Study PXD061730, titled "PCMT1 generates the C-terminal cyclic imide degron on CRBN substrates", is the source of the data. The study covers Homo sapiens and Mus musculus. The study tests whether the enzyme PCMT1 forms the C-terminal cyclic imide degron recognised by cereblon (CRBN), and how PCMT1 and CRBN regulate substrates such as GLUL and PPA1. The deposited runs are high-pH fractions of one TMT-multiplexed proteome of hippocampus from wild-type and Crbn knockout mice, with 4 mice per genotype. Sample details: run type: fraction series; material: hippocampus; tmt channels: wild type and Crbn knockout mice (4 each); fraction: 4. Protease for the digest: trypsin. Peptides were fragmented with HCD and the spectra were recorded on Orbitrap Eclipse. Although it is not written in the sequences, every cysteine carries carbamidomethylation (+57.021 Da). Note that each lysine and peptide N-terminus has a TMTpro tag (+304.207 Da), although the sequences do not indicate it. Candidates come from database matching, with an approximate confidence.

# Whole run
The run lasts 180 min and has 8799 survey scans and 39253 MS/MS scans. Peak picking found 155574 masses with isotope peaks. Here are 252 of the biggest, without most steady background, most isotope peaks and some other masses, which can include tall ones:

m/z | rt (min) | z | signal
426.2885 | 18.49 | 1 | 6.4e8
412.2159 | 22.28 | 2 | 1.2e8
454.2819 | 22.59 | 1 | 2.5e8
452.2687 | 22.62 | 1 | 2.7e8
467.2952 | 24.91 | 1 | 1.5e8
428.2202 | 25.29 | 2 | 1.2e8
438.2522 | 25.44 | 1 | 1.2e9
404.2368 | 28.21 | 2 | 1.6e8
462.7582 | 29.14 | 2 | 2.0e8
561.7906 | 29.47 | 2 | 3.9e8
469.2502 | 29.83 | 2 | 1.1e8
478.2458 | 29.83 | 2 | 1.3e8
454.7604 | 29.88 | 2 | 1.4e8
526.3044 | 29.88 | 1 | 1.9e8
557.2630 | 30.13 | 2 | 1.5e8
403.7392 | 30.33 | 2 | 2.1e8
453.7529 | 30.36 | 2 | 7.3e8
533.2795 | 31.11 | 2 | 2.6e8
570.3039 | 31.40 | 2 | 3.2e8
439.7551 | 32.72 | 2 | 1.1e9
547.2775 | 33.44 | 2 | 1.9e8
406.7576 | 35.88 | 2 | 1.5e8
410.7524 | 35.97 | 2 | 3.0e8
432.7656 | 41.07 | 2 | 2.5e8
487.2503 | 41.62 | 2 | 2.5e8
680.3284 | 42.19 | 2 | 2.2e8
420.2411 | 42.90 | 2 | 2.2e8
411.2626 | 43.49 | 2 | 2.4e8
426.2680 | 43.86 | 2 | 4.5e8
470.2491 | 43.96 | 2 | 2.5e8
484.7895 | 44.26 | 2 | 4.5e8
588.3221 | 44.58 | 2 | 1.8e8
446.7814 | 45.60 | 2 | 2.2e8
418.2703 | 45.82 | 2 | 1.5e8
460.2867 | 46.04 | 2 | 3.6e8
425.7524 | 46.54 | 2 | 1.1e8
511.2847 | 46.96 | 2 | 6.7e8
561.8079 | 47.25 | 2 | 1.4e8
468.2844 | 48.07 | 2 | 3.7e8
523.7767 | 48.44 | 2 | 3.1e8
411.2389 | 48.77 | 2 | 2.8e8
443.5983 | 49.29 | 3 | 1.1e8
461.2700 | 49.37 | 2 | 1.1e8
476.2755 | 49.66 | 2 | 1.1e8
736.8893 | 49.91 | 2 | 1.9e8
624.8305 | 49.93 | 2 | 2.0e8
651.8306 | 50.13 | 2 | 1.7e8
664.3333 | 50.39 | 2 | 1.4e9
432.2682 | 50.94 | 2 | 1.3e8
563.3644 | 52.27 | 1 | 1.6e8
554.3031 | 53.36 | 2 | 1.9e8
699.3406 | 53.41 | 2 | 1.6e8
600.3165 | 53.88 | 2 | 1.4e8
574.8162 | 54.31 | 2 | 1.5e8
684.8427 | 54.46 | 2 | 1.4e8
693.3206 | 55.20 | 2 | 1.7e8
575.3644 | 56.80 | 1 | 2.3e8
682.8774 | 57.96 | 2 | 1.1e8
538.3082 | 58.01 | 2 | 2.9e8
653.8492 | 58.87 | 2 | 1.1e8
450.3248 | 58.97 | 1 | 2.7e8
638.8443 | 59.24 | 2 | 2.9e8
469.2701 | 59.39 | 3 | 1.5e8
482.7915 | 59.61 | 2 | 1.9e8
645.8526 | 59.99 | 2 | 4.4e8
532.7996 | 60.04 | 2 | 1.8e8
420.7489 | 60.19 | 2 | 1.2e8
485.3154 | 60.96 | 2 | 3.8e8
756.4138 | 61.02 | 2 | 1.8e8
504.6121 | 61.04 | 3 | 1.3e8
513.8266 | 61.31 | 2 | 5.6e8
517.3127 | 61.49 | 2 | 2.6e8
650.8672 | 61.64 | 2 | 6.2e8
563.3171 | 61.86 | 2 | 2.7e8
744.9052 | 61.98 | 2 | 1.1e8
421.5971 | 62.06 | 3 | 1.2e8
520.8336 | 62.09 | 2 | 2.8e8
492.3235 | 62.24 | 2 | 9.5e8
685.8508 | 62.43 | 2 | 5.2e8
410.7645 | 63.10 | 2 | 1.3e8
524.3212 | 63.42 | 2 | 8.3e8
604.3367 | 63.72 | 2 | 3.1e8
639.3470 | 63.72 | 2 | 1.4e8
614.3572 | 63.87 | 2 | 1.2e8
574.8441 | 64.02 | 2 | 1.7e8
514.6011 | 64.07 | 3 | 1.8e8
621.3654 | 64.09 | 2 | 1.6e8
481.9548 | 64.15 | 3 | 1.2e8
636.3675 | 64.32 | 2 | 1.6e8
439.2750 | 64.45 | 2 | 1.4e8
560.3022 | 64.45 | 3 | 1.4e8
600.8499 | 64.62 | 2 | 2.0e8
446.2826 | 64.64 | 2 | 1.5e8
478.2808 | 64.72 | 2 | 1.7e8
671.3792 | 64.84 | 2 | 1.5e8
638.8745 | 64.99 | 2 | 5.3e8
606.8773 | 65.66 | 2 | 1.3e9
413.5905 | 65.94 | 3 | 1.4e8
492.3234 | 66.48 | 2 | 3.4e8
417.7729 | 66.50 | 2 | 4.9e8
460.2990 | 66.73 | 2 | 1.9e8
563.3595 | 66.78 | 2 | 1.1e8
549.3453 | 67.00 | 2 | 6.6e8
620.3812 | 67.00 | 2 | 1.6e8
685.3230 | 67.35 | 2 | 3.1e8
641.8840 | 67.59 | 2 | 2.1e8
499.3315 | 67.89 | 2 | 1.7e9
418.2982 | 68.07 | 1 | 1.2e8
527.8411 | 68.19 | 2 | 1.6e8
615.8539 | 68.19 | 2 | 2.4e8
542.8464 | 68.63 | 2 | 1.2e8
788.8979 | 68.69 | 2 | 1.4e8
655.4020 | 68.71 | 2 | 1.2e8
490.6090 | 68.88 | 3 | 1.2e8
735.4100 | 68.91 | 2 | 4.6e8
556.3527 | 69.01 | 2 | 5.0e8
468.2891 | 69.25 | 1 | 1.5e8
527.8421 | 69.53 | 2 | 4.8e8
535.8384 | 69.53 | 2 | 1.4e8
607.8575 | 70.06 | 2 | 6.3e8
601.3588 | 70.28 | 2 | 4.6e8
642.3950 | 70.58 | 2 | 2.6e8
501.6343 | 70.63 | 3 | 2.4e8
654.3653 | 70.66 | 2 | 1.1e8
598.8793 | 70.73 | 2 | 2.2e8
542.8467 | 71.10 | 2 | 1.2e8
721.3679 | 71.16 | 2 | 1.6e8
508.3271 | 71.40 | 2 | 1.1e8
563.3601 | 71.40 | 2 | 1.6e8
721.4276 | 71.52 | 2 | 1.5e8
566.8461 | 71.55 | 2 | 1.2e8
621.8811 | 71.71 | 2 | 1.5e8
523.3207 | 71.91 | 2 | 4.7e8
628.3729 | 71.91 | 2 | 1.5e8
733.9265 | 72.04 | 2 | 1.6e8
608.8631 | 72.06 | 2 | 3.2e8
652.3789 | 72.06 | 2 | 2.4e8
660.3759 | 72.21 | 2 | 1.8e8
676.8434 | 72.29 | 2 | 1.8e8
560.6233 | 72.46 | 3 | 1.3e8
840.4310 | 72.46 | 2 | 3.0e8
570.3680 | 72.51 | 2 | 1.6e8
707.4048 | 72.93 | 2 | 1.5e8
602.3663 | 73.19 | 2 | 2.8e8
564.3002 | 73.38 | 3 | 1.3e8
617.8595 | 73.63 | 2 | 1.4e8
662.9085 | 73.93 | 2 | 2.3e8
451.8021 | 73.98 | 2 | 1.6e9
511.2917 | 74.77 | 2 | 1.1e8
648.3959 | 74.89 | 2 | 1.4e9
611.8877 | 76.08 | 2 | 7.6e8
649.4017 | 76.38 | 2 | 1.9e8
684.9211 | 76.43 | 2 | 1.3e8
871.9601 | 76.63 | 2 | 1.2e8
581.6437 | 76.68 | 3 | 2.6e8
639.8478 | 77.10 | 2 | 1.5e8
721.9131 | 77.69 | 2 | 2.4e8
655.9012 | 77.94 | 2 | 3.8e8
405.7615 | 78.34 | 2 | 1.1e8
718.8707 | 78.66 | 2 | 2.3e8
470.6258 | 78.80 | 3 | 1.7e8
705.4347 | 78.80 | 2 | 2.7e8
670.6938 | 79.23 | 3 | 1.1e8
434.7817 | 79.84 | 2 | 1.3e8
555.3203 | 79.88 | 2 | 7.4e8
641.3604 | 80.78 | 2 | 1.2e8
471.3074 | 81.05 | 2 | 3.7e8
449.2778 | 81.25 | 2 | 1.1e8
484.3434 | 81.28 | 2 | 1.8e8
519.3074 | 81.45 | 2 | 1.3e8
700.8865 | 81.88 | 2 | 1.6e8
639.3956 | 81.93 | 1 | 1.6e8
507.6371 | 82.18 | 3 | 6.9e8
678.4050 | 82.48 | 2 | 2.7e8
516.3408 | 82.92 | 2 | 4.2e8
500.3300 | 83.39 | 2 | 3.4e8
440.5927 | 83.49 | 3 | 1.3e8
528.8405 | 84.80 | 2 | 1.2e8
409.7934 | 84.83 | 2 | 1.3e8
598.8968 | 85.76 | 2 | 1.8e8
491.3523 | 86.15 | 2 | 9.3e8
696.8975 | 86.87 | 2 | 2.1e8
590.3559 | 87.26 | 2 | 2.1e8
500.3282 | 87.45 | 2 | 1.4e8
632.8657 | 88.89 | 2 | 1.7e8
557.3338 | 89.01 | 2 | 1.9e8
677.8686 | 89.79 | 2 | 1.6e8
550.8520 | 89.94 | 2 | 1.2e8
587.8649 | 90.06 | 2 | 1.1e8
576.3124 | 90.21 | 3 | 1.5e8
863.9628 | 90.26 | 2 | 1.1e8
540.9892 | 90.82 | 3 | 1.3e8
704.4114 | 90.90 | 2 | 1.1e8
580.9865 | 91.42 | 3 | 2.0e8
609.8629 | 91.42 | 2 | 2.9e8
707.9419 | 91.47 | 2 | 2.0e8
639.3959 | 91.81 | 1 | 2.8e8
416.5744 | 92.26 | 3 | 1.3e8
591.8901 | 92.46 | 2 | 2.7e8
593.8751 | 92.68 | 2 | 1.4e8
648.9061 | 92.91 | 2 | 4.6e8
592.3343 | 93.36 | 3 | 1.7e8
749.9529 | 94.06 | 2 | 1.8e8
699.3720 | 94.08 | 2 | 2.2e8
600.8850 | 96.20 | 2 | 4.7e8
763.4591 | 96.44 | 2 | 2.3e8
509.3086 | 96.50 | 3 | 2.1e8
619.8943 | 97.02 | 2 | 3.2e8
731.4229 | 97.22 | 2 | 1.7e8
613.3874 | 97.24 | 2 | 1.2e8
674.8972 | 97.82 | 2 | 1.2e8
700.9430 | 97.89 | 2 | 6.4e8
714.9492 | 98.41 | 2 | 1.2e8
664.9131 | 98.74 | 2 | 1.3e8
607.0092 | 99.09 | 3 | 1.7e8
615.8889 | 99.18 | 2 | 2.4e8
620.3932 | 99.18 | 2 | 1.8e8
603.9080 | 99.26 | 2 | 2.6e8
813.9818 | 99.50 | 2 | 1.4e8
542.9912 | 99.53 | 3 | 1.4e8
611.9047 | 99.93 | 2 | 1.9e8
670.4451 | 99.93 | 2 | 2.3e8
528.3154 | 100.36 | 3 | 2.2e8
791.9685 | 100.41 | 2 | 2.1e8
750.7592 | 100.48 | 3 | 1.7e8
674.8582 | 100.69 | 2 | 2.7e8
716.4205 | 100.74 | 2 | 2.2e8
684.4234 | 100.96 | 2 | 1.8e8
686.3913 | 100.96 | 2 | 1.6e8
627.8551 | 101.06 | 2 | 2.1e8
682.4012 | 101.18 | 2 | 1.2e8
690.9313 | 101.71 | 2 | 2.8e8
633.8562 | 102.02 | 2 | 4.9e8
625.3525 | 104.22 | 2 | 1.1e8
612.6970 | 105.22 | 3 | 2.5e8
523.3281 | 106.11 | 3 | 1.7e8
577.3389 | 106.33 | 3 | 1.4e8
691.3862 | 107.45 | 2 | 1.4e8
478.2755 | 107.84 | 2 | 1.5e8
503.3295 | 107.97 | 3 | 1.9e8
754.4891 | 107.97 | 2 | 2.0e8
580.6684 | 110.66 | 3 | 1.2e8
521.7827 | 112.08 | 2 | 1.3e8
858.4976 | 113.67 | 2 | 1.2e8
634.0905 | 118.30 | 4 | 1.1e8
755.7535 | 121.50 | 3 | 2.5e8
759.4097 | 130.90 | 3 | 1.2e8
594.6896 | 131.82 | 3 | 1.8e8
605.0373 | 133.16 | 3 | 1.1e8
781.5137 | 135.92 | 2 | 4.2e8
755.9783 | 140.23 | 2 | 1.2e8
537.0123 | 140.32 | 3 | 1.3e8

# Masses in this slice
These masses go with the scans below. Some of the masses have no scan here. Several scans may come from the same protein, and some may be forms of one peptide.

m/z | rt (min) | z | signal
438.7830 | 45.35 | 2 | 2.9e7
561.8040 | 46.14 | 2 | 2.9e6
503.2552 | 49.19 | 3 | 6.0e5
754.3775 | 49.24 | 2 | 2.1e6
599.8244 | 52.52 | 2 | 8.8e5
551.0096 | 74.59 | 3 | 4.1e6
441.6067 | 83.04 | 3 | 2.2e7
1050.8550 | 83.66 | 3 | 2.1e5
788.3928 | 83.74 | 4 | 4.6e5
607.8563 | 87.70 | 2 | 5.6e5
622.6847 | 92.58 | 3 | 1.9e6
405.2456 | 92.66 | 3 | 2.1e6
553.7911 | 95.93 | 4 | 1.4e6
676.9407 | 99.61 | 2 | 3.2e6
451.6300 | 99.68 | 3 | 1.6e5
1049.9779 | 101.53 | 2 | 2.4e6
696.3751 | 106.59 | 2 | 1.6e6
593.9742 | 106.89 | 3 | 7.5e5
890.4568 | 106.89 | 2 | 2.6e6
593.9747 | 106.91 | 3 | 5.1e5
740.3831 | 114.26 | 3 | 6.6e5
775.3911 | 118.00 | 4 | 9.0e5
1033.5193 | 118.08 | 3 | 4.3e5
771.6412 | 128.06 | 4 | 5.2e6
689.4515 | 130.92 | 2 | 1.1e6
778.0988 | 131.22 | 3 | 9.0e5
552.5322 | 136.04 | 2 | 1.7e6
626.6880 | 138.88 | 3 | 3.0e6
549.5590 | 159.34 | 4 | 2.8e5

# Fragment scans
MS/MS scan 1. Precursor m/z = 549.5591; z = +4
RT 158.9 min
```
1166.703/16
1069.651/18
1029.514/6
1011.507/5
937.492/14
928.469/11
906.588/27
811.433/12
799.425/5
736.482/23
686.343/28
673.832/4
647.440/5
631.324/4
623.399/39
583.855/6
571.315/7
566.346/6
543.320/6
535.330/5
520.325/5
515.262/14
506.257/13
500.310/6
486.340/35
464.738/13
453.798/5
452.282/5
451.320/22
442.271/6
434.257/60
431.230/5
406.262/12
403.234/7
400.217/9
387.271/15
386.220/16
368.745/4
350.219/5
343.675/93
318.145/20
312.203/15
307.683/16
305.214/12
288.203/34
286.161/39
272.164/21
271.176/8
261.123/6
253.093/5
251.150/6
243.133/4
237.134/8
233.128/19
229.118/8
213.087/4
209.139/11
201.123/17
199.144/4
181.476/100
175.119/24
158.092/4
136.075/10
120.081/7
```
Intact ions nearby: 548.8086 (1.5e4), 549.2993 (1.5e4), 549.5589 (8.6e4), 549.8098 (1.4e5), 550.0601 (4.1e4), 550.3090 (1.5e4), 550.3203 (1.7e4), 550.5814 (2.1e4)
Proposed peptides:
  EHDIETPYGLLHVVIR	0.99
Ion assignments: 136.075 Imm-Y, 158.092 y1-17, 175.119 y1, 199.144 VV internal, 201.123 DI-28 internal, 209.139 HV-28 internal, 229.118 DI internal, 233.128 PY-28 internal, 237.134 HV internal, 243.133 IE internal, 251.150 LH internal, 253.093 HD internal, 261.123 PY internal, 271.176 y2-17, 286.161 b2^2, 288.203 y2, 305.214 tag ion, 312.203 y5^2, 318.145 PYG internal, 343.675 b3^2, 350.219 LHV internal, 368.745 y6^2, 387.271 y3, 400.217 b4^2, 406.262 a1, 431.230 PYGL internal, 434.257 b1, 453.798 y8^2, 464.738 b5^2, 486.340 y4, 506.257 b6-18^2, 515.262 b6^2, 535.330 y9^2, 543.320 a2, 571.315 b2, 583.855 y10^2, 623.399 y5, 673.832 b9^2, 686.343 b3, 736.482 y6, 799.425 b4, 906.588 y8, 928.469 b5, 1011.507 b6-18, 1029.514 b6, 1069.651 y9, 1166.703 y10

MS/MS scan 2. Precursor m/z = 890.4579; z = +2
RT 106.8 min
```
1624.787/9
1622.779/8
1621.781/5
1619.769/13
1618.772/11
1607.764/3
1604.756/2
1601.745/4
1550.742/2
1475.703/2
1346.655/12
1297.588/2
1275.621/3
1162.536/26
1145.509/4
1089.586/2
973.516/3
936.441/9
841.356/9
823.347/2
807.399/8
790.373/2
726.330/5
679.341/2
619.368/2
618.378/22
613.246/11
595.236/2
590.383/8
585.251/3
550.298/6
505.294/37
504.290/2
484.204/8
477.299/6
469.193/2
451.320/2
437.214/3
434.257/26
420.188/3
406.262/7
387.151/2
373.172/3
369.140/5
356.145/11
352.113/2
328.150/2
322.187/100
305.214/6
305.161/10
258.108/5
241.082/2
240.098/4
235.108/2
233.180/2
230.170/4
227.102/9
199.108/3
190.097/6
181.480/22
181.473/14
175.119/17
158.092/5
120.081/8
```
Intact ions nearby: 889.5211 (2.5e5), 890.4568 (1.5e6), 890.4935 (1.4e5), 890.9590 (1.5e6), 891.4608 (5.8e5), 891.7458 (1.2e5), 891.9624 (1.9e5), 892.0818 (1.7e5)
Proposed peptides:
  EAIPEEQELDFR	0.99
Ion assignments: 120.081 Imm-F, 158.092 y1-17, 175.119 y1, 199.108 PE-28 internal, 227.102 PE internal, 240.098 EQ-18 internal, 258.108 EQ internal, 305.161 y2-17, 305.214 tag ion, 322.187 y2, 356.145 PEE internal, 369.140 EEQ-18 internal, 387.151 EEQ internal, 406.262 a1, 420.188 y3-17, 434.257 b1, 437.214 y3, 477.299 a2, 484.204 PEEQ internal, 505.294 b2, 550.298 y4, 590.383 a3, 613.246 PEEQE internal, 618.378 b3, 679.341 y5, 726.330 PEEQEL internal, 790.373 y6-17, 807.399 y6, 936.441 y7, 973.516 b6, 1145.509 y9-17, 1162.536 y9, 1275.621 y10, 1346.655 y11

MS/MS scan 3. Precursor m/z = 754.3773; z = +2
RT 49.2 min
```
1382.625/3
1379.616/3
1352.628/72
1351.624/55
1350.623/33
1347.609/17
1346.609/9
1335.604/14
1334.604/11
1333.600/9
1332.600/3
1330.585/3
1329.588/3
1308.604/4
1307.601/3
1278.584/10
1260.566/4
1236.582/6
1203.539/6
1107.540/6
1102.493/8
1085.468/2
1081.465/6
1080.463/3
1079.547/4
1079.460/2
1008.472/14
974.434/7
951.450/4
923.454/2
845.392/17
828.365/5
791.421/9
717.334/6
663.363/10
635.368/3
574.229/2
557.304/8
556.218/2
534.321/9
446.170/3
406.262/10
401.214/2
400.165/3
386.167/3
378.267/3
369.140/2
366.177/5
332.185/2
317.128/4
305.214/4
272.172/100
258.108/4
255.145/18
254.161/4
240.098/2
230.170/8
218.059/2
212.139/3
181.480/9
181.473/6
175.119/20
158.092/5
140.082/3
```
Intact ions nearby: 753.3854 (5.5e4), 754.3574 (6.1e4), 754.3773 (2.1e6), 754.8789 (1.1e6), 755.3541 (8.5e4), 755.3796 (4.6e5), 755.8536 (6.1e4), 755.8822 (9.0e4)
Proposed peptides:
  TQEQCGVEPR	0.99
Ion assignments: 158.092 y1-17, 175.119 y1, 218.059 CG internal, 240.098 QE-18 internal, 254.161 y2-18, 255.145 y2-17, 258.108 QE internal, 272.172 y2, 305.214 tag ion, 317.128 CGV internal, 378.267 a1, 386.167 QEQ internal, 401.214 y3, 406.262 b1, 446.170 CGVE internal, 534.321 b2, 557.304 y5, 635.368 a3, 663.363 b3, 717.334 y6, 791.421 b4, 828.365 y7-17, 845.392 y7, 923.454 a5, 951.450 b5, 974.434 y8, 1008.472 b6, 1079.547 a7, 1085.468 y9-17, 1102.493 y9, 1107.540 b7, 1236.582 b8

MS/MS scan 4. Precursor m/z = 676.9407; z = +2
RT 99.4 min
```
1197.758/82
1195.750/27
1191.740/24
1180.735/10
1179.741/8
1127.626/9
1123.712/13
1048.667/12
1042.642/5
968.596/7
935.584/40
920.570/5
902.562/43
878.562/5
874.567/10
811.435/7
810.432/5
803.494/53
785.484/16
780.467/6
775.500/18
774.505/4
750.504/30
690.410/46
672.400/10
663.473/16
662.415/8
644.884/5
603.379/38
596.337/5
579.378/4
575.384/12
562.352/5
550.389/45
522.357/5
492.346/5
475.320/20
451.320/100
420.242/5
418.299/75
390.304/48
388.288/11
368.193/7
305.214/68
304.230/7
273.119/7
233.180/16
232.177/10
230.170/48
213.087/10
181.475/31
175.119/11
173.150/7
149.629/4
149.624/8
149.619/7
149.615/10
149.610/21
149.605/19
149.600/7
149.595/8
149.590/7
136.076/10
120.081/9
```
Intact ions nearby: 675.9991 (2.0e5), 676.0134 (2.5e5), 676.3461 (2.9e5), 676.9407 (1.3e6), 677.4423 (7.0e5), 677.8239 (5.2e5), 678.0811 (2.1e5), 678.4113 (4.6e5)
Proposed peptides:
  IGQSLVK	0.98
Ion assignments: 273.119 GQS internal, 305.214 tag ion, 390.304 a1, 418.299 b1, 451.320 y1, 475.320 b2, 550.389 y2, 575.384 a3, 603.379 b3, 662.415 a4, 663.473 y3, 672.400 b4-18, 690.410 b4, 750.504 y4, 775.500 a5, 785.484 b5-18, 803.494 b5, 874.567 a6, 878.562 y5, 902.562 b6, 935.584 y6

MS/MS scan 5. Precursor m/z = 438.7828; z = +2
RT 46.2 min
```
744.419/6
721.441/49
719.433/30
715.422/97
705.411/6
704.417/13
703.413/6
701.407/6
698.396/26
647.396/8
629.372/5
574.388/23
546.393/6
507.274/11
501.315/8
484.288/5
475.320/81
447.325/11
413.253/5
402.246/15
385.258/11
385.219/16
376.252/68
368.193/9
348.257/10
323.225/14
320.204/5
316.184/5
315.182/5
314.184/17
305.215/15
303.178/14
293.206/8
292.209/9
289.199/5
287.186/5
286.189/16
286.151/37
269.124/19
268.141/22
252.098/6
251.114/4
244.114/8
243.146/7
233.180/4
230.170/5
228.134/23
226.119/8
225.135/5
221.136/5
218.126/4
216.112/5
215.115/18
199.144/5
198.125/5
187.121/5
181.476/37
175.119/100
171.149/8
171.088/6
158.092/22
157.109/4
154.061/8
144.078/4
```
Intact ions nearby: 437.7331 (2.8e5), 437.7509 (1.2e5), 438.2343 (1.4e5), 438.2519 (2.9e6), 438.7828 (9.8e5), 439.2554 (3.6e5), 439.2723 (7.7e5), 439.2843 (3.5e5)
Proposed peptides: unidentified

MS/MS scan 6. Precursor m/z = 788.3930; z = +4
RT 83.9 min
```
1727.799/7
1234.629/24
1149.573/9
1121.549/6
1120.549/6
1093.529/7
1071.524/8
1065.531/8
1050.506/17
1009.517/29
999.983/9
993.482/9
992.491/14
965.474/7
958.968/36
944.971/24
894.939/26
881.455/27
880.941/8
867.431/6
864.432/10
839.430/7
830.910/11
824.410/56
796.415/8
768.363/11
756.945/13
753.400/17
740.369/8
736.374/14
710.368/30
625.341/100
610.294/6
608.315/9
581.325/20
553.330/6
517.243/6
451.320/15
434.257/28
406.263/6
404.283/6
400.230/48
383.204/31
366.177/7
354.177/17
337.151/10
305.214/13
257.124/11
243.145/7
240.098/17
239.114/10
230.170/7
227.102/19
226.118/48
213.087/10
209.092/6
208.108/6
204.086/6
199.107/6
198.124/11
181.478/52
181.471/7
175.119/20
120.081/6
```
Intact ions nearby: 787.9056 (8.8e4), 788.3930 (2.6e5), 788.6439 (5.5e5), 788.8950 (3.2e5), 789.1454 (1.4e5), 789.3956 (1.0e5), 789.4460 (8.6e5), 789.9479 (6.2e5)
Proposed peptides:
  EFENPEVPREEQQPQQQQPQPQR	0.99
Ion assignments: 120.081 Imm-F, 175.119 y1, 198.124 QP-28 internal, 199.107 PE-28 internal, 209.092 PE-18 internal, 226.118 QP internal, 227.102 PE internal, 257.124 QQ internal, 305.214 tag ion, 354.177 QQP internal, 383.204 y3-17, 400.230 y3, 406.263 a1, 434.257 b1, 553.330 a2, 581.325 b2, 608.315 y5-17, 610.294 PQQQQ internal, 625.341 y5, 710.368 b3, 736.374 y6-17, 753.400 y6, 768.363 PREEQQ internal, 796.415 a4, 824.410 b4, 830.910 b11^2, 864.432 y7-17, 881.455 y7, 894.939 b12^2, 958.968 b13^2, 992.491 y8-17, 1009.517 y8, 1050.506 b6, 1071.524 b15^2, 1120.549 y9-17, 1121.549 y9-17 13C, 1149.573 b7, 1234.629 y10

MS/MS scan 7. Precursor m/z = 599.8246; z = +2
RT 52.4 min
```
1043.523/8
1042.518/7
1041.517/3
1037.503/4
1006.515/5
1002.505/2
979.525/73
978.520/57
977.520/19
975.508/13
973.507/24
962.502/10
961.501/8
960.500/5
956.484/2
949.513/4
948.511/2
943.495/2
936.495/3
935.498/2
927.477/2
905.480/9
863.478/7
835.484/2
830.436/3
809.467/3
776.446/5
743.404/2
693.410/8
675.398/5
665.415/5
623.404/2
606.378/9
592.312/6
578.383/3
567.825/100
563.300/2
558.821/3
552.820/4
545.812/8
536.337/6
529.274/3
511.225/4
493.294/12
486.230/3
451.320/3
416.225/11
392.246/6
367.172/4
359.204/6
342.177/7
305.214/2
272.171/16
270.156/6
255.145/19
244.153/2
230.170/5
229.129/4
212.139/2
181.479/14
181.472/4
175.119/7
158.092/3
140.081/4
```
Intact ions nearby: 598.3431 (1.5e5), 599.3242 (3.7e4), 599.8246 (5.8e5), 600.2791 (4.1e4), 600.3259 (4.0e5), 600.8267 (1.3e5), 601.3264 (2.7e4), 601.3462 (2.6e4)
Proposed peptides:
  STLSM(+15.99)SPR	0.99
Ion assignments: 158.092 y1-17, 175.119 y1, 255.145 y2-17, 272.171 y2, 305.214 tag ion, 342.177 y3-17, 359.204 y3, 392.246 b1, 493.294 b2, 529.274 y5-64, 567.825 precursor-64^2, 578.383 a3, 606.378 b3, 665.415 a4, 675.398 b4-18, 693.410 b4, 743.404 y7-64, 776.446 b5-64, 863.478 b6-64, 927.477 b6, 1006.515 b7-18

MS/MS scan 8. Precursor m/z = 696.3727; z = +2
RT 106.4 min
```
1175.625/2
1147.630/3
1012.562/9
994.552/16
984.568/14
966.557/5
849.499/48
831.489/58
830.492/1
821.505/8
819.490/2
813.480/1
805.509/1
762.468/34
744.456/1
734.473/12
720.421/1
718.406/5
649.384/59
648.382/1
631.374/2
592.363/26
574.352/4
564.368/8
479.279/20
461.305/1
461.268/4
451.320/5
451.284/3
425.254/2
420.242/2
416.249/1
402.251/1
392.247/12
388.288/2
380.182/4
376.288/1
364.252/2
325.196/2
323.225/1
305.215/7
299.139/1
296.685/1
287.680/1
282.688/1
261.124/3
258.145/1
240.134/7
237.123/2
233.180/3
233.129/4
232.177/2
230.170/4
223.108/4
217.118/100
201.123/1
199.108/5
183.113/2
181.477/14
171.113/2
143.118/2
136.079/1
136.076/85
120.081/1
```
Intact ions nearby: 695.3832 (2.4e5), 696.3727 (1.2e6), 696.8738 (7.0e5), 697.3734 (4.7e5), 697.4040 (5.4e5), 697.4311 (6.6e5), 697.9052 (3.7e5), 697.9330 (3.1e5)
Proposed peptides:
  SSLGLSYYPT	0.99
Ion assignments: 136.076 Imm-Y, 143.118 LG-28 internal, 171.113 LG internal, 183.113 SL-18 internal, 199.108 y2-18, 201.123 SL internal, 217.118 y2, 233.129 YP-28 internal, 240.134 SLG-18 internal, 258.145 SLG internal, 261.124 YP internal, 305.215 tag ion, 364.252 a1, 380.182 y3, 392.247 b1, 451.284 a2, 461.268 b2-18, 479.279 b2, 564.368 a3, 574.352 b3-18, 592.363 b3, 631.374 b4-18, 649.384 b4, 734.473 a5, 744.456 b5-18, 762.468 b5, 821.505 a6, 831.489 b6-18, 849.499 b6, 984.568 a7, 994.552 b7-18, 1012.562 b7, 1147.630 a8, 1175.625 b8

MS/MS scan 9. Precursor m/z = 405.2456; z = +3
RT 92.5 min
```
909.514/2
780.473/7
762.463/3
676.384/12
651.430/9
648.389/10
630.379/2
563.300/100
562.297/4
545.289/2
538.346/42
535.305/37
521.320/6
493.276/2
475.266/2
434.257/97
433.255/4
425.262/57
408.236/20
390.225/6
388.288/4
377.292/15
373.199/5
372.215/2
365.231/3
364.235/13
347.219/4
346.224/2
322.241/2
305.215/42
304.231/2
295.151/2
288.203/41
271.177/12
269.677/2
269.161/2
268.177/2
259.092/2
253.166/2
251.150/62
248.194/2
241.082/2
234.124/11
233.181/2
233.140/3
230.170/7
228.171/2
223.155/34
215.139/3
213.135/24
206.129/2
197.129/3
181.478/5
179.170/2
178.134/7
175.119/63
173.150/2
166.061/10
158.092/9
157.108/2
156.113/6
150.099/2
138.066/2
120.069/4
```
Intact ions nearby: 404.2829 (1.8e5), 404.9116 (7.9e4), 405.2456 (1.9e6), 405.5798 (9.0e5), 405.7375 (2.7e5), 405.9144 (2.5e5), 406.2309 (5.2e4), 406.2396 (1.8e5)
Proposed peptides:
  EEILHLR	0.99
Ion assignments: 157.108 y1-18, 158.092 y1-17, 175.119 y1, 213.135 y3^2, 223.155 LH-28 internal, 251.150 LH internal, 269.677 y4^2, 271.177 y2-17, 288.203 y2, 305.215 tag ion, 364.235 ILH internal, 408.236 y3-17, 425.262 y3, 434.257 b1, 493.276 EILH internal, 521.320 y4-17, 535.305 a2, 538.346 y4, 545.289 b2-18, 563.300 b2, 648.389 a3, 651.430 y5, 676.384 b3, 762.463 y6-18, 780.473 y6

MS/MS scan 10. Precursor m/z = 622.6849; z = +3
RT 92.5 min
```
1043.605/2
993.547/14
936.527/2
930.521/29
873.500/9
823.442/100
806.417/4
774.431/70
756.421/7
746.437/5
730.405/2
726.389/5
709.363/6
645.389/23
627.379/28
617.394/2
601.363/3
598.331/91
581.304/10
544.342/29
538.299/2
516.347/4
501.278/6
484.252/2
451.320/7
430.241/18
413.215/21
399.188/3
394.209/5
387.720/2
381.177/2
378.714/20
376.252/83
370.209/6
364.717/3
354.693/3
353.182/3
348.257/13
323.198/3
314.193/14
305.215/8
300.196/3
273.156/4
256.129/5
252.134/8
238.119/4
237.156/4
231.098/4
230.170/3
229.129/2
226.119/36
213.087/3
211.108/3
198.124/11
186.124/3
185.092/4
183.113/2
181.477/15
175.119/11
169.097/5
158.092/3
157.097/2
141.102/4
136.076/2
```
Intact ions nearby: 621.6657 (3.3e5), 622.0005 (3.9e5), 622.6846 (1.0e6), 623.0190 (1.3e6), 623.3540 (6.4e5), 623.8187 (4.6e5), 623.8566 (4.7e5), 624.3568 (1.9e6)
Proposed peptides:
  APATEVGLPQPAPSAR	0.99
Ion assignments: 141.102 PA-28 internal, 157.097 VG internal, 158.092 y1-17, 169.097 PA internal, 175.119 y1, 185.092 PS internal, 198.124 PQ-28 internal, 213.087 TE-18 internal, 226.119 PQ internal, 229.129 y2-17, 231.098 TE internal, 238.119 APS-18 internal, 256.129 APS internal, 305.215 tag ion, 348.257 a1, 353.182 PAPS internal, 354.693 y7-18^2, 376.252 b1, 394.209 PQPA internal, 399.188 PATE internal, 413.215 y4-17, 430.241 y4, 484.252 y5-17, 501.278 y5, 516.347 a3, 538.299 y11-17^2, 544.342 b3, 581.304 y6-17, 598.331 y6, 617.394 a4, 627.379 b4-18, 645.389 b4, 709.363 y7-17, 726.389 y7, 746.437 a5, 756.421 b5-18, 774.431 b5, 806.417 y8-17, 823.442 y8, 873.500 b6, 930.521 b7, 936.527 y9, 993.547 y10, 1043.605 b8

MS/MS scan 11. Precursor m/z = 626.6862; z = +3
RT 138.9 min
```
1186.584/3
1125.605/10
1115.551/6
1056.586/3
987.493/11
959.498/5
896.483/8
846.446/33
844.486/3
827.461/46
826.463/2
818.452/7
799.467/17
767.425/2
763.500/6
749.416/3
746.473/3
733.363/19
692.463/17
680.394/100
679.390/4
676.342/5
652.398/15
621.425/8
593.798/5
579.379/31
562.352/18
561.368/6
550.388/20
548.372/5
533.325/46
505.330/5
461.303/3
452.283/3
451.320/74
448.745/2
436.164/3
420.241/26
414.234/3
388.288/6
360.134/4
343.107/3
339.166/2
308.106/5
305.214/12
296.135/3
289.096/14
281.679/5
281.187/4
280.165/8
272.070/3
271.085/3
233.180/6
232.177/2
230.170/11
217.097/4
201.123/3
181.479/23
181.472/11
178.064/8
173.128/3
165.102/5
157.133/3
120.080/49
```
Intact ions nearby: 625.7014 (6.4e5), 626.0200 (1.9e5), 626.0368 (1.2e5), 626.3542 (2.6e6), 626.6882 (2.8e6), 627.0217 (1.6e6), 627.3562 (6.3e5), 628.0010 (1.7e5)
Proposed peptides:
  DLFFCQALQK	0.99
Ion assignments: 120.080 Imm-F, 281.679 y2-17^2, 289.096 CQ internal, 305.214 tag ion, 308.106 FC internal, 360.134 CQA internal, 420.241 b1, 436.164 FCQ internal, 451.320 y1, 505.330 a2, 533.325 b2, 561.368 y2-18, 562.352 y2-17, 579.379 y2, 652.398 a3, 680.394 b3, 692.463 y3, 746.473 y4-17, 763.500 y4, 799.467 a4, 827.461 b4, 959.498 a5, 987.493 b5, 1115.551 b6, 1186.584 b7

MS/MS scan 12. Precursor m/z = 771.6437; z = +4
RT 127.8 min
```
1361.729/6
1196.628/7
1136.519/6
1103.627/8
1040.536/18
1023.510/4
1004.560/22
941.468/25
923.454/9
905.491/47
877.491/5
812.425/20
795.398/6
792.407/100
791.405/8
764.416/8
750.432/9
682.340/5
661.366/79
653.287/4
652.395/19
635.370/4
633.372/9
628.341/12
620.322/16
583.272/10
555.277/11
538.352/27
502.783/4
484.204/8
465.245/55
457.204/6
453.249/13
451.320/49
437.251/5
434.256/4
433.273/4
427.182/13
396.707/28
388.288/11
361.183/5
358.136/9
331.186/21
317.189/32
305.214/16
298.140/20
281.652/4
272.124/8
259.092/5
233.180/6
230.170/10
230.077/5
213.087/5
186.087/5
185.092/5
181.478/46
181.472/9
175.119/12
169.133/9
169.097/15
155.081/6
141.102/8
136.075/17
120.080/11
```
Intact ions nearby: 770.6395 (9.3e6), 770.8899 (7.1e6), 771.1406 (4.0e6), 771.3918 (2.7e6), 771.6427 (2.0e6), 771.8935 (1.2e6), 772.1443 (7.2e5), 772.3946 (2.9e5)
Proposed peptides:
  CPVMLVVGDNAPAEEGVVECNSK selected as M+1	0.99
Ion assignments: 141.102 AP-28 internal, 169.097 AP internal, 186.087 NA internal, 230.077 DN internal, 259.092 EE internal, 272.124 VGD internal, 298.140 PAE internal, 305.214 tag ion, 358.136 GDNA internal, 427.182 PAEE internal, 437.251 a1, 451.320 y1, 465.245 b1, 484.204 PAEEG internal, 538.352 y2, 583.272 PAEEGV internal, 633.372 a3, 635.370 y3-17, 652.395 y3, 661.366 b3, 764.416 a4, 792.407 b4, 795.398 y4-17, 812.425 y4, 877.491 a5, 905.491 b5, 923.454 y5-18, 941.468 y5, 1004.560 b6, 1023.510 y6-17, 1040.536 y6, 1103.627 b7, 1196.628 y8

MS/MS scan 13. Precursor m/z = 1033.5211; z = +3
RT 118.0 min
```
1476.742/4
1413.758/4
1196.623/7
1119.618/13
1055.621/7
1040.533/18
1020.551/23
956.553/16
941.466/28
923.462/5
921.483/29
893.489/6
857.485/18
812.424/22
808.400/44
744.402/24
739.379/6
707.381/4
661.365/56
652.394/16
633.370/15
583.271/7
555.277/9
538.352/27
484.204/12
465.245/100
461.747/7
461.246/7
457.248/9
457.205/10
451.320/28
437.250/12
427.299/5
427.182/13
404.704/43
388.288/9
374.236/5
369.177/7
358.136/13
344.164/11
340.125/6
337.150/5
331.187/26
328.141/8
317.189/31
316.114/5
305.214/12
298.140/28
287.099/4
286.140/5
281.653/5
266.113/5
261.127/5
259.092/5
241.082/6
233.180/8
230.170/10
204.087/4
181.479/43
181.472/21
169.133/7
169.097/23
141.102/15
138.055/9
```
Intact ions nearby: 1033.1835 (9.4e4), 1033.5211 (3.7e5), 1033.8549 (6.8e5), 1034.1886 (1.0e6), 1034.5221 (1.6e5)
Proposed peptides:
  CPVM(+15.99)LVVGDNAPAEEGVVECNSK	0.99
Ion assignments: 141.102 AP-28 internal, 169.097 AP internal, 241.082 EE-18 internal, 259.092 EE internal, 261.127 M(+15.99)L internal, 286.140 EGV internal, 287.099 GDN internal, 298.140 PAE internal, 305.214 tag ion, 316.114 EEG internal, 344.164 PVM(+15.99) internal, 358.136 GDNA internal, 369.177 APAE internal, 427.182 PAEE internal, 437.250 a1, 451.320 y1, 457.248 PVM(+15.99)L internal, 465.245 b1, 484.204 PAEEG internal, 538.352 y2, 583.271 PAEEGV internal, 633.370 a3, 652.394 y3, 661.365 b3, 744.402 b4-64, 808.400 b4, 812.424 y4, 857.485 b5-64, 893.489 a5, 921.483 b5, 923.462 y5-18, 941.466 y5, 956.553 b6-64, 1020.551 b6, 1040.533 y6, 1055.621 b7-64, 1119.618 b7, 1196.623 y8, 1476.742 b11

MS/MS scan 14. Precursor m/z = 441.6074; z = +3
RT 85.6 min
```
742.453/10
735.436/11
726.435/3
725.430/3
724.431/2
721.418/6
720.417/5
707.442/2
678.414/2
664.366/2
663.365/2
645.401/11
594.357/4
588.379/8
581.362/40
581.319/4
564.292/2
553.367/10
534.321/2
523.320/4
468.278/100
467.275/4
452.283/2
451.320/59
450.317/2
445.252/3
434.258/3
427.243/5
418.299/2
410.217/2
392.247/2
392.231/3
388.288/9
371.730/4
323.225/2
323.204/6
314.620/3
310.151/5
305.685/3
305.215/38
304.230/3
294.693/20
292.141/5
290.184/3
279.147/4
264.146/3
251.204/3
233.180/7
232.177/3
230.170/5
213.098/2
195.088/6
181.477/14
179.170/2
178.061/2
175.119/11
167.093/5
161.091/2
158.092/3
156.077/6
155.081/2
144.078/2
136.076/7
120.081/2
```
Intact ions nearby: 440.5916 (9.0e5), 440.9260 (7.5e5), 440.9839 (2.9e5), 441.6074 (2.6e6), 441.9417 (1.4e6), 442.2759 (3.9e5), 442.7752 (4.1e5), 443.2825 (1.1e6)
Proposed peptides: not identified

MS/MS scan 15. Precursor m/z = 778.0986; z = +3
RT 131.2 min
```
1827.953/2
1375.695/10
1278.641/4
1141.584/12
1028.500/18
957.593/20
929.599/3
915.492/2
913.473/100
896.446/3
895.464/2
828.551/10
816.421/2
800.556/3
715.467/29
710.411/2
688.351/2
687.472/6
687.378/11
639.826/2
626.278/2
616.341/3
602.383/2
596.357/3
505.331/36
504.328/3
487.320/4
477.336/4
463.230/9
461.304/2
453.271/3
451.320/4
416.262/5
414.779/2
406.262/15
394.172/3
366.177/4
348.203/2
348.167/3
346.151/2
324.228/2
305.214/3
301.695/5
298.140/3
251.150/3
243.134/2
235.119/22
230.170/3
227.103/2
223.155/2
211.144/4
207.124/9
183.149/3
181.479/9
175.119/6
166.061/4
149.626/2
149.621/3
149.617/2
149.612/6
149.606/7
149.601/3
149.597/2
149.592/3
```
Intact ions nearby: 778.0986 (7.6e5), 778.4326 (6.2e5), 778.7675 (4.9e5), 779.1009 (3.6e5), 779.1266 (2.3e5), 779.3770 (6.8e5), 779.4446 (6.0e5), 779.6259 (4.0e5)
Proposed peptides:
  TVPLLEPHLDPEAAEQIR	0.99
Ion assignments: 175.119 y1, 183.149 PL-28 internal, 207.124 PH-28 internal, 211.144 PL internal, 223.155 HL-28 internal, 227.103 EP internal, 235.119 PH internal, 243.134 LE internal, 251.150 HL internal, 298.140 PEA internal, 305.214 tag ion, 324.228 PLL internal, 348.203 PHL internal, 366.177 HLD internal, 406.262 b1, 416.262 y3, 453.271 PLLE internal, 463.230 PHLD internal, 477.336 a2, 487.320 b2-18, 505.331 b2, 596.357 b8^2, 602.383 b3, 616.341 y5, 626.278 PEAAEQ internal, 639.826 y11^2, 687.378 y6, 687.472 a4, 688.351 y12^2, 710.411 b10^2, 715.467 b4, 800.556 a5, 816.421 y7, 828.551 b5, 895.464 y8-18, 896.446 y8-17, 913.473 y8, 929.599 a6, 957.593 b6, 1028.500 y9, 1141.584 y10, 1278.641 y11, 1375.695 y12, 1827.953 y16

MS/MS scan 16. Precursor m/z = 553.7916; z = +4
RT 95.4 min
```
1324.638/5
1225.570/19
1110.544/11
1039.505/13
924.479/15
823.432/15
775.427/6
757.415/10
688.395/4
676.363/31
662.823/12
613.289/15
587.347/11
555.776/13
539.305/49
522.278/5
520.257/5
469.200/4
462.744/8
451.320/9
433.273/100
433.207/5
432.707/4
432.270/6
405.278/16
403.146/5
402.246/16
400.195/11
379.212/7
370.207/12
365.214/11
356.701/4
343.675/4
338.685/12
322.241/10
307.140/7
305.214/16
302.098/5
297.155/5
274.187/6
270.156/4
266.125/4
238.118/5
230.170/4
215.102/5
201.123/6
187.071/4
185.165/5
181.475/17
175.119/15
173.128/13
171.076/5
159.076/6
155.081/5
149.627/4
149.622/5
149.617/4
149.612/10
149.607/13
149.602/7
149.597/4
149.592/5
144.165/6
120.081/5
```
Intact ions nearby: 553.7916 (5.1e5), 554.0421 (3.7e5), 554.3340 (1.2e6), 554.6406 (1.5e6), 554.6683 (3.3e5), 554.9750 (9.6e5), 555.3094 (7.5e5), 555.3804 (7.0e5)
Proposed peptides:
  QPGTSLVDADTFHHQVR	0.99
Ion assignments: 120.081 Imm-F, 155.081 PG internal, 159.076 GT internal, 173.128 SL-28 internal, 175.119 y1, 187.071 DA internal, 201.123 SL internal, 215.102 VD internal, 266.125 HQ internal, 270.156 y4^2, 274.187 y2, 302.098 DAD internal, 305.214 tag ion, 338.685 y5^2, 402.246 y3, 403.146 DADT internal, 405.278 a1, 433.273 b1, 462.744 y7^2, 520.257 y8^2, 522.278 y4-17, 539.305 y4, 555.776 y9^2, 587.347 b3, 613.289 y10^2, 662.823 y11^2, 676.363 y5, 688.395 b4, 757.415 b5-18, 775.427 b5, 823.432 y6, 924.479 y7, 1039.505 y8, 1110.544 y9, 1225.570 y10, 1324.638 y11

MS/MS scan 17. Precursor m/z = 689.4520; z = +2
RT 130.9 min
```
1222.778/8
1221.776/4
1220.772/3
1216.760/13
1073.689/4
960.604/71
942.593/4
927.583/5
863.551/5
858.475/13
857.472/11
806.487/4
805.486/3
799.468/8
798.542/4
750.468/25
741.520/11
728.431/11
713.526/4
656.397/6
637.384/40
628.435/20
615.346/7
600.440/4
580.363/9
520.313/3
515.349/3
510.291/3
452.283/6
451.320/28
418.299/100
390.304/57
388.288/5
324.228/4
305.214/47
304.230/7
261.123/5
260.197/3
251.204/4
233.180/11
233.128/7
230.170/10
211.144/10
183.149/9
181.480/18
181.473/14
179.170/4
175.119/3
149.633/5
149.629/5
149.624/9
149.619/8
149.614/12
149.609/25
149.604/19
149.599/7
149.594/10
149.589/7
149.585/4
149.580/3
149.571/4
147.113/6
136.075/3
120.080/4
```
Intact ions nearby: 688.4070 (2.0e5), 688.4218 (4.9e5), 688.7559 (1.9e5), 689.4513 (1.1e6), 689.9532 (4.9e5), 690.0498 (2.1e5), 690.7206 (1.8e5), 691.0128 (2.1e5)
Proposed peptides:
  LPLLGEK	0.85
  LPILGEK	0.05
  IPLIGEK	0.05
Ion assignments (best match): 183.149 PL-28 internal, 211.144 PL internal, 305.214 tag ion, 324.228 PLL internal, 390.304 a1, 418.299 b1, 451.320 y1, 510.291 PLLGE internal, 515.349 b2, 580.363 y2, 600.440 a3, 628.435 b3, 637.384 y3, 713.526 a4, 741.520 b4, 750.468 y4, 798.542 b5, 863.551 y5, 927.583 b6, 942.593 y6-18, 960.604 y6

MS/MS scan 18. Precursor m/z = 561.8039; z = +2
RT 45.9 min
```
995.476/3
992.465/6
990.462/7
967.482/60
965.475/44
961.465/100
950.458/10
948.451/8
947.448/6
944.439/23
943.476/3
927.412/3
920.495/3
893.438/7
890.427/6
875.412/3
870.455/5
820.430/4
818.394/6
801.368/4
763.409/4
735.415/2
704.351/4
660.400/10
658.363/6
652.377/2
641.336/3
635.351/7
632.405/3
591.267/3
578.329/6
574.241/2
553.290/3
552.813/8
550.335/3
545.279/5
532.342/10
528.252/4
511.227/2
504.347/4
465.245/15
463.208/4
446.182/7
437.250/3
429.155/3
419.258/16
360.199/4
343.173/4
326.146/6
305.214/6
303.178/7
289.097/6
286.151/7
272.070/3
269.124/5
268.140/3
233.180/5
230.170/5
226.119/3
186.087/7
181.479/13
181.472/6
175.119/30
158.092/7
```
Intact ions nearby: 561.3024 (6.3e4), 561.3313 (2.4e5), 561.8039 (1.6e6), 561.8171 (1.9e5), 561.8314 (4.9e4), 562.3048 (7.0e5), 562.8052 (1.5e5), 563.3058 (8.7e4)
Proposed peptides:
  CIGQGQR	0.99
Ion assignments: 158.092 y1-17, 175.119 y1, 286.151 y2-17, 303.178 y2, 305.214 tag ion, 343.173 y3-17, 360.199 y3, 437.250 a1, 465.245 b1, 528.252 y5-17, 545.279 y5, 550.335 a2, 553.290 precursor-17^2, 578.329 b2, 635.351 b3, 641.336 y6-17, 658.363 y6, 735.415 a4, 763.409 b4, 820.430 b5

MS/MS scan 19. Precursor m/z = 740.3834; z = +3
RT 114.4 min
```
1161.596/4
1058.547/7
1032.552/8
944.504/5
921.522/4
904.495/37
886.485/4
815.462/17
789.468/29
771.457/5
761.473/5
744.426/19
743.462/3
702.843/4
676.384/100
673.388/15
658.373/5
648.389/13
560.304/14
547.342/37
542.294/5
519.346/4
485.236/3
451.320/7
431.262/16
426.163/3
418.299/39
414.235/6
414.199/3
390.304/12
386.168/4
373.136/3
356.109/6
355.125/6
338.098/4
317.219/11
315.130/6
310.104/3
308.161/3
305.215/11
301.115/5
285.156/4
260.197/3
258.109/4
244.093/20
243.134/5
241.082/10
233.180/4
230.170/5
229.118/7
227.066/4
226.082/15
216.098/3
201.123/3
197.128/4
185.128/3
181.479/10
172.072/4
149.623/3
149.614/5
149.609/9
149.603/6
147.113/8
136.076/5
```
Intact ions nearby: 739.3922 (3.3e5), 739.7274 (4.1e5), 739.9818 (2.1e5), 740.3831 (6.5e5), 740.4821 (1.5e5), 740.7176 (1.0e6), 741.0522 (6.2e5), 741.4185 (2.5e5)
Proposed peptides: no confident match

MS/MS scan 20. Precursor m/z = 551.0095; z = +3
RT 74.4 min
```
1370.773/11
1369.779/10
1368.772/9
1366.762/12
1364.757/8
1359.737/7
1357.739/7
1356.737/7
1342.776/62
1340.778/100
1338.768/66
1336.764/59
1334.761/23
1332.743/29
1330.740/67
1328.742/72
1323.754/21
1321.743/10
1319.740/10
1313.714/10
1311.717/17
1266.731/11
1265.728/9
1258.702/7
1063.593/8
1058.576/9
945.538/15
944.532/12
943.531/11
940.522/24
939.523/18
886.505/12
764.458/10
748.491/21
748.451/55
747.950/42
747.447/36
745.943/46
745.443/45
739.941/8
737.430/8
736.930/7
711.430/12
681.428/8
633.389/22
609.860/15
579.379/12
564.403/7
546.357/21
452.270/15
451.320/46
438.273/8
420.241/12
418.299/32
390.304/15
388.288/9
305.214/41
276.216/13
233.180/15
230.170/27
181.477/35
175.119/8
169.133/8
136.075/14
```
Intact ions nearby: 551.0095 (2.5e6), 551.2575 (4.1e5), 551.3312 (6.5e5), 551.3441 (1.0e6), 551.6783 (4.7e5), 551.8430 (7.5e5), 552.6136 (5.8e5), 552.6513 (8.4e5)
Proposed peptides:
  LQSNRPVTK	0.99
Ion assignments: 305.214 tag ion, 390.304 a1, 418.299 b1, 451.320 y1, 452.270 b5^2, 546.357 b2, 633.389 b3, 748.491 y4, 886.505 b5-17

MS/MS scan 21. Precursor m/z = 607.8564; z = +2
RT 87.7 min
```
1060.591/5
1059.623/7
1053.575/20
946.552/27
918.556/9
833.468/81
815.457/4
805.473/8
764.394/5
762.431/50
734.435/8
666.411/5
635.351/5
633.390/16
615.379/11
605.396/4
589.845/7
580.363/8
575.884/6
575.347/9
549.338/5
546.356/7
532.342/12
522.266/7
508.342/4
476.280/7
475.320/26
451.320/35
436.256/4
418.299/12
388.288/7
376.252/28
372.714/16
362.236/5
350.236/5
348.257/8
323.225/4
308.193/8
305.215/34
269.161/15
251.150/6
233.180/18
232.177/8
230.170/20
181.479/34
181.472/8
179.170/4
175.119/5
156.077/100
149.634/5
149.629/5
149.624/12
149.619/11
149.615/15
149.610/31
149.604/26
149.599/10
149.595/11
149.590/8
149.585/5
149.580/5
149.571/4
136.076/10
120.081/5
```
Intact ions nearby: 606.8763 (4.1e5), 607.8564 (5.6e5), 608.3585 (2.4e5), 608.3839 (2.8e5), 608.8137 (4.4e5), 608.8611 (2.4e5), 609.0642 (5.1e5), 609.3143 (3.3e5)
Proposed peptides:
  AVGTEALIH	0.99
Ion assignments: 156.077 y1, 251.150 y2-18, 269.161 y2, 305.215 tag ion, 348.257 a1, 376.252 b1, 475.320 b2, 532.342 b3, 605.396 a4, 615.379 b4-18, 633.390 b4, 734.435 a5, 762.431 b5, 805.473 a6, 815.457 b6-18, 833.468 b6, 918.556 a7, 946.552 b7

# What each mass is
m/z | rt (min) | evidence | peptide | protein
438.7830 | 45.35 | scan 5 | unknown | -
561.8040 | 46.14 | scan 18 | CIGQGQR | Ptk7
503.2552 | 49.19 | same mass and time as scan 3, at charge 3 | TQEQCGVEPR | Ppp1r1a
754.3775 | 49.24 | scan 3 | TQEQCGVEPR | Ppp1r1a
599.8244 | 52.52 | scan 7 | STLSM(+15.99)SPR | Ppp1r1a
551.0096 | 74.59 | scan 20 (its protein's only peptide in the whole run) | LQSNRPVTK | EG331392 protein (B2RQA0) (rests on one peptide)
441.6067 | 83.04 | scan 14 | unknown | -
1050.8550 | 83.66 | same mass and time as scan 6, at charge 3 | EFENPEVPREEQQPQQQQPQPQR | Rad21
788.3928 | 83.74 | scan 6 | EFENPEVPREEQQPQQQQPQPQR | Rad21
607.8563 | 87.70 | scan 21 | AVGTEALIH | Fcsk
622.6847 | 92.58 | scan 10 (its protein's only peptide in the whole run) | APATEVGLPQPAPSAR | Prr36 (rests on one peptide)
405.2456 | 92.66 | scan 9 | EEILHLR | Hap1
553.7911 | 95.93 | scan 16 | QPGTSLVDADTFHHQVR | Emd
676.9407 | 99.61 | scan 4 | IGQSLVK | Hap1
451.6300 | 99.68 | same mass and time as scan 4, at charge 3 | IGQSLVK | Hap1
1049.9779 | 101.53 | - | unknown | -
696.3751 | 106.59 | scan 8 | SSLGLSYYPT | Emd
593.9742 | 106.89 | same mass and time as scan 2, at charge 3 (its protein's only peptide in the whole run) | EAIPEEQELDFR | Gigyf1 (rests on one peptide)
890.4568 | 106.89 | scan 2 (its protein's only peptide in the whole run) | EAIPEEQELDFR | Gigyf1 (rests on one peptide)
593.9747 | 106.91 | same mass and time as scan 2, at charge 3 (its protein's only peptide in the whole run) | EAIPEEQELDFR | Gigyf1 (rests on one peptide)
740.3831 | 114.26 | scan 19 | unknown | -
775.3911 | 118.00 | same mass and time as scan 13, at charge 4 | CPVM(+15.99)LVVGDNAPAEEGVVECNSK | Ndrg4
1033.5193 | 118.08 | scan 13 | CPVM(+15.99)LVVGDNAPAEEGVVECNSK | Ndrg4
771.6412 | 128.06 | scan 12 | CPVMLVVGDNAPAEEGVVECNSK selected as M+1 | Ndrg4
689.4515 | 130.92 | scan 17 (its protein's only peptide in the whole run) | LPLLGEK | Tmem87a (or a close relative) (rests on one peptide)
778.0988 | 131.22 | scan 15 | TVPLLEPHLDPEAAEQIR | Ppp1r1a
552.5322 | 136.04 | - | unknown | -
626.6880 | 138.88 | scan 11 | DLFFCQALQK | Fcsk
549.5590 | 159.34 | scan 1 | EHDIETPYGLLHVVIR | Ndrg4

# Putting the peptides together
- Scans 1, 12 and 13: 2 peptides of Protein NDRG4 (Ndrg4, Q8BTG7). These scans cover residues 8-23 and 227-249 of its 352 residues.
- Scans 3, 7 and 15: 3 peptides of Protein phosphatase 1 regulatory subunit 1A (Ppp1r1a, Q9ERT9). These scans cover residues 13-30, 62-69 and 143-152 of its 171 residues.
- Scans 4 and 9: 2 peptides of Huntingtin-associated protein 1 (Hap1, O35668). These scans cover residues 166-172 and 193-199 of its 628 residues.
- Scans 8 and 16: 2 peptides of Emerin (Emd, O08579). These scans cover residues 120-136 and 176-185 of its 259 residues.
- Scans 11 and 21: 2 peptides of L-fucose kinase (Fcsk, Q7TMC8). These scans cover residues 548-557 and 861-869 of its 1090 residues.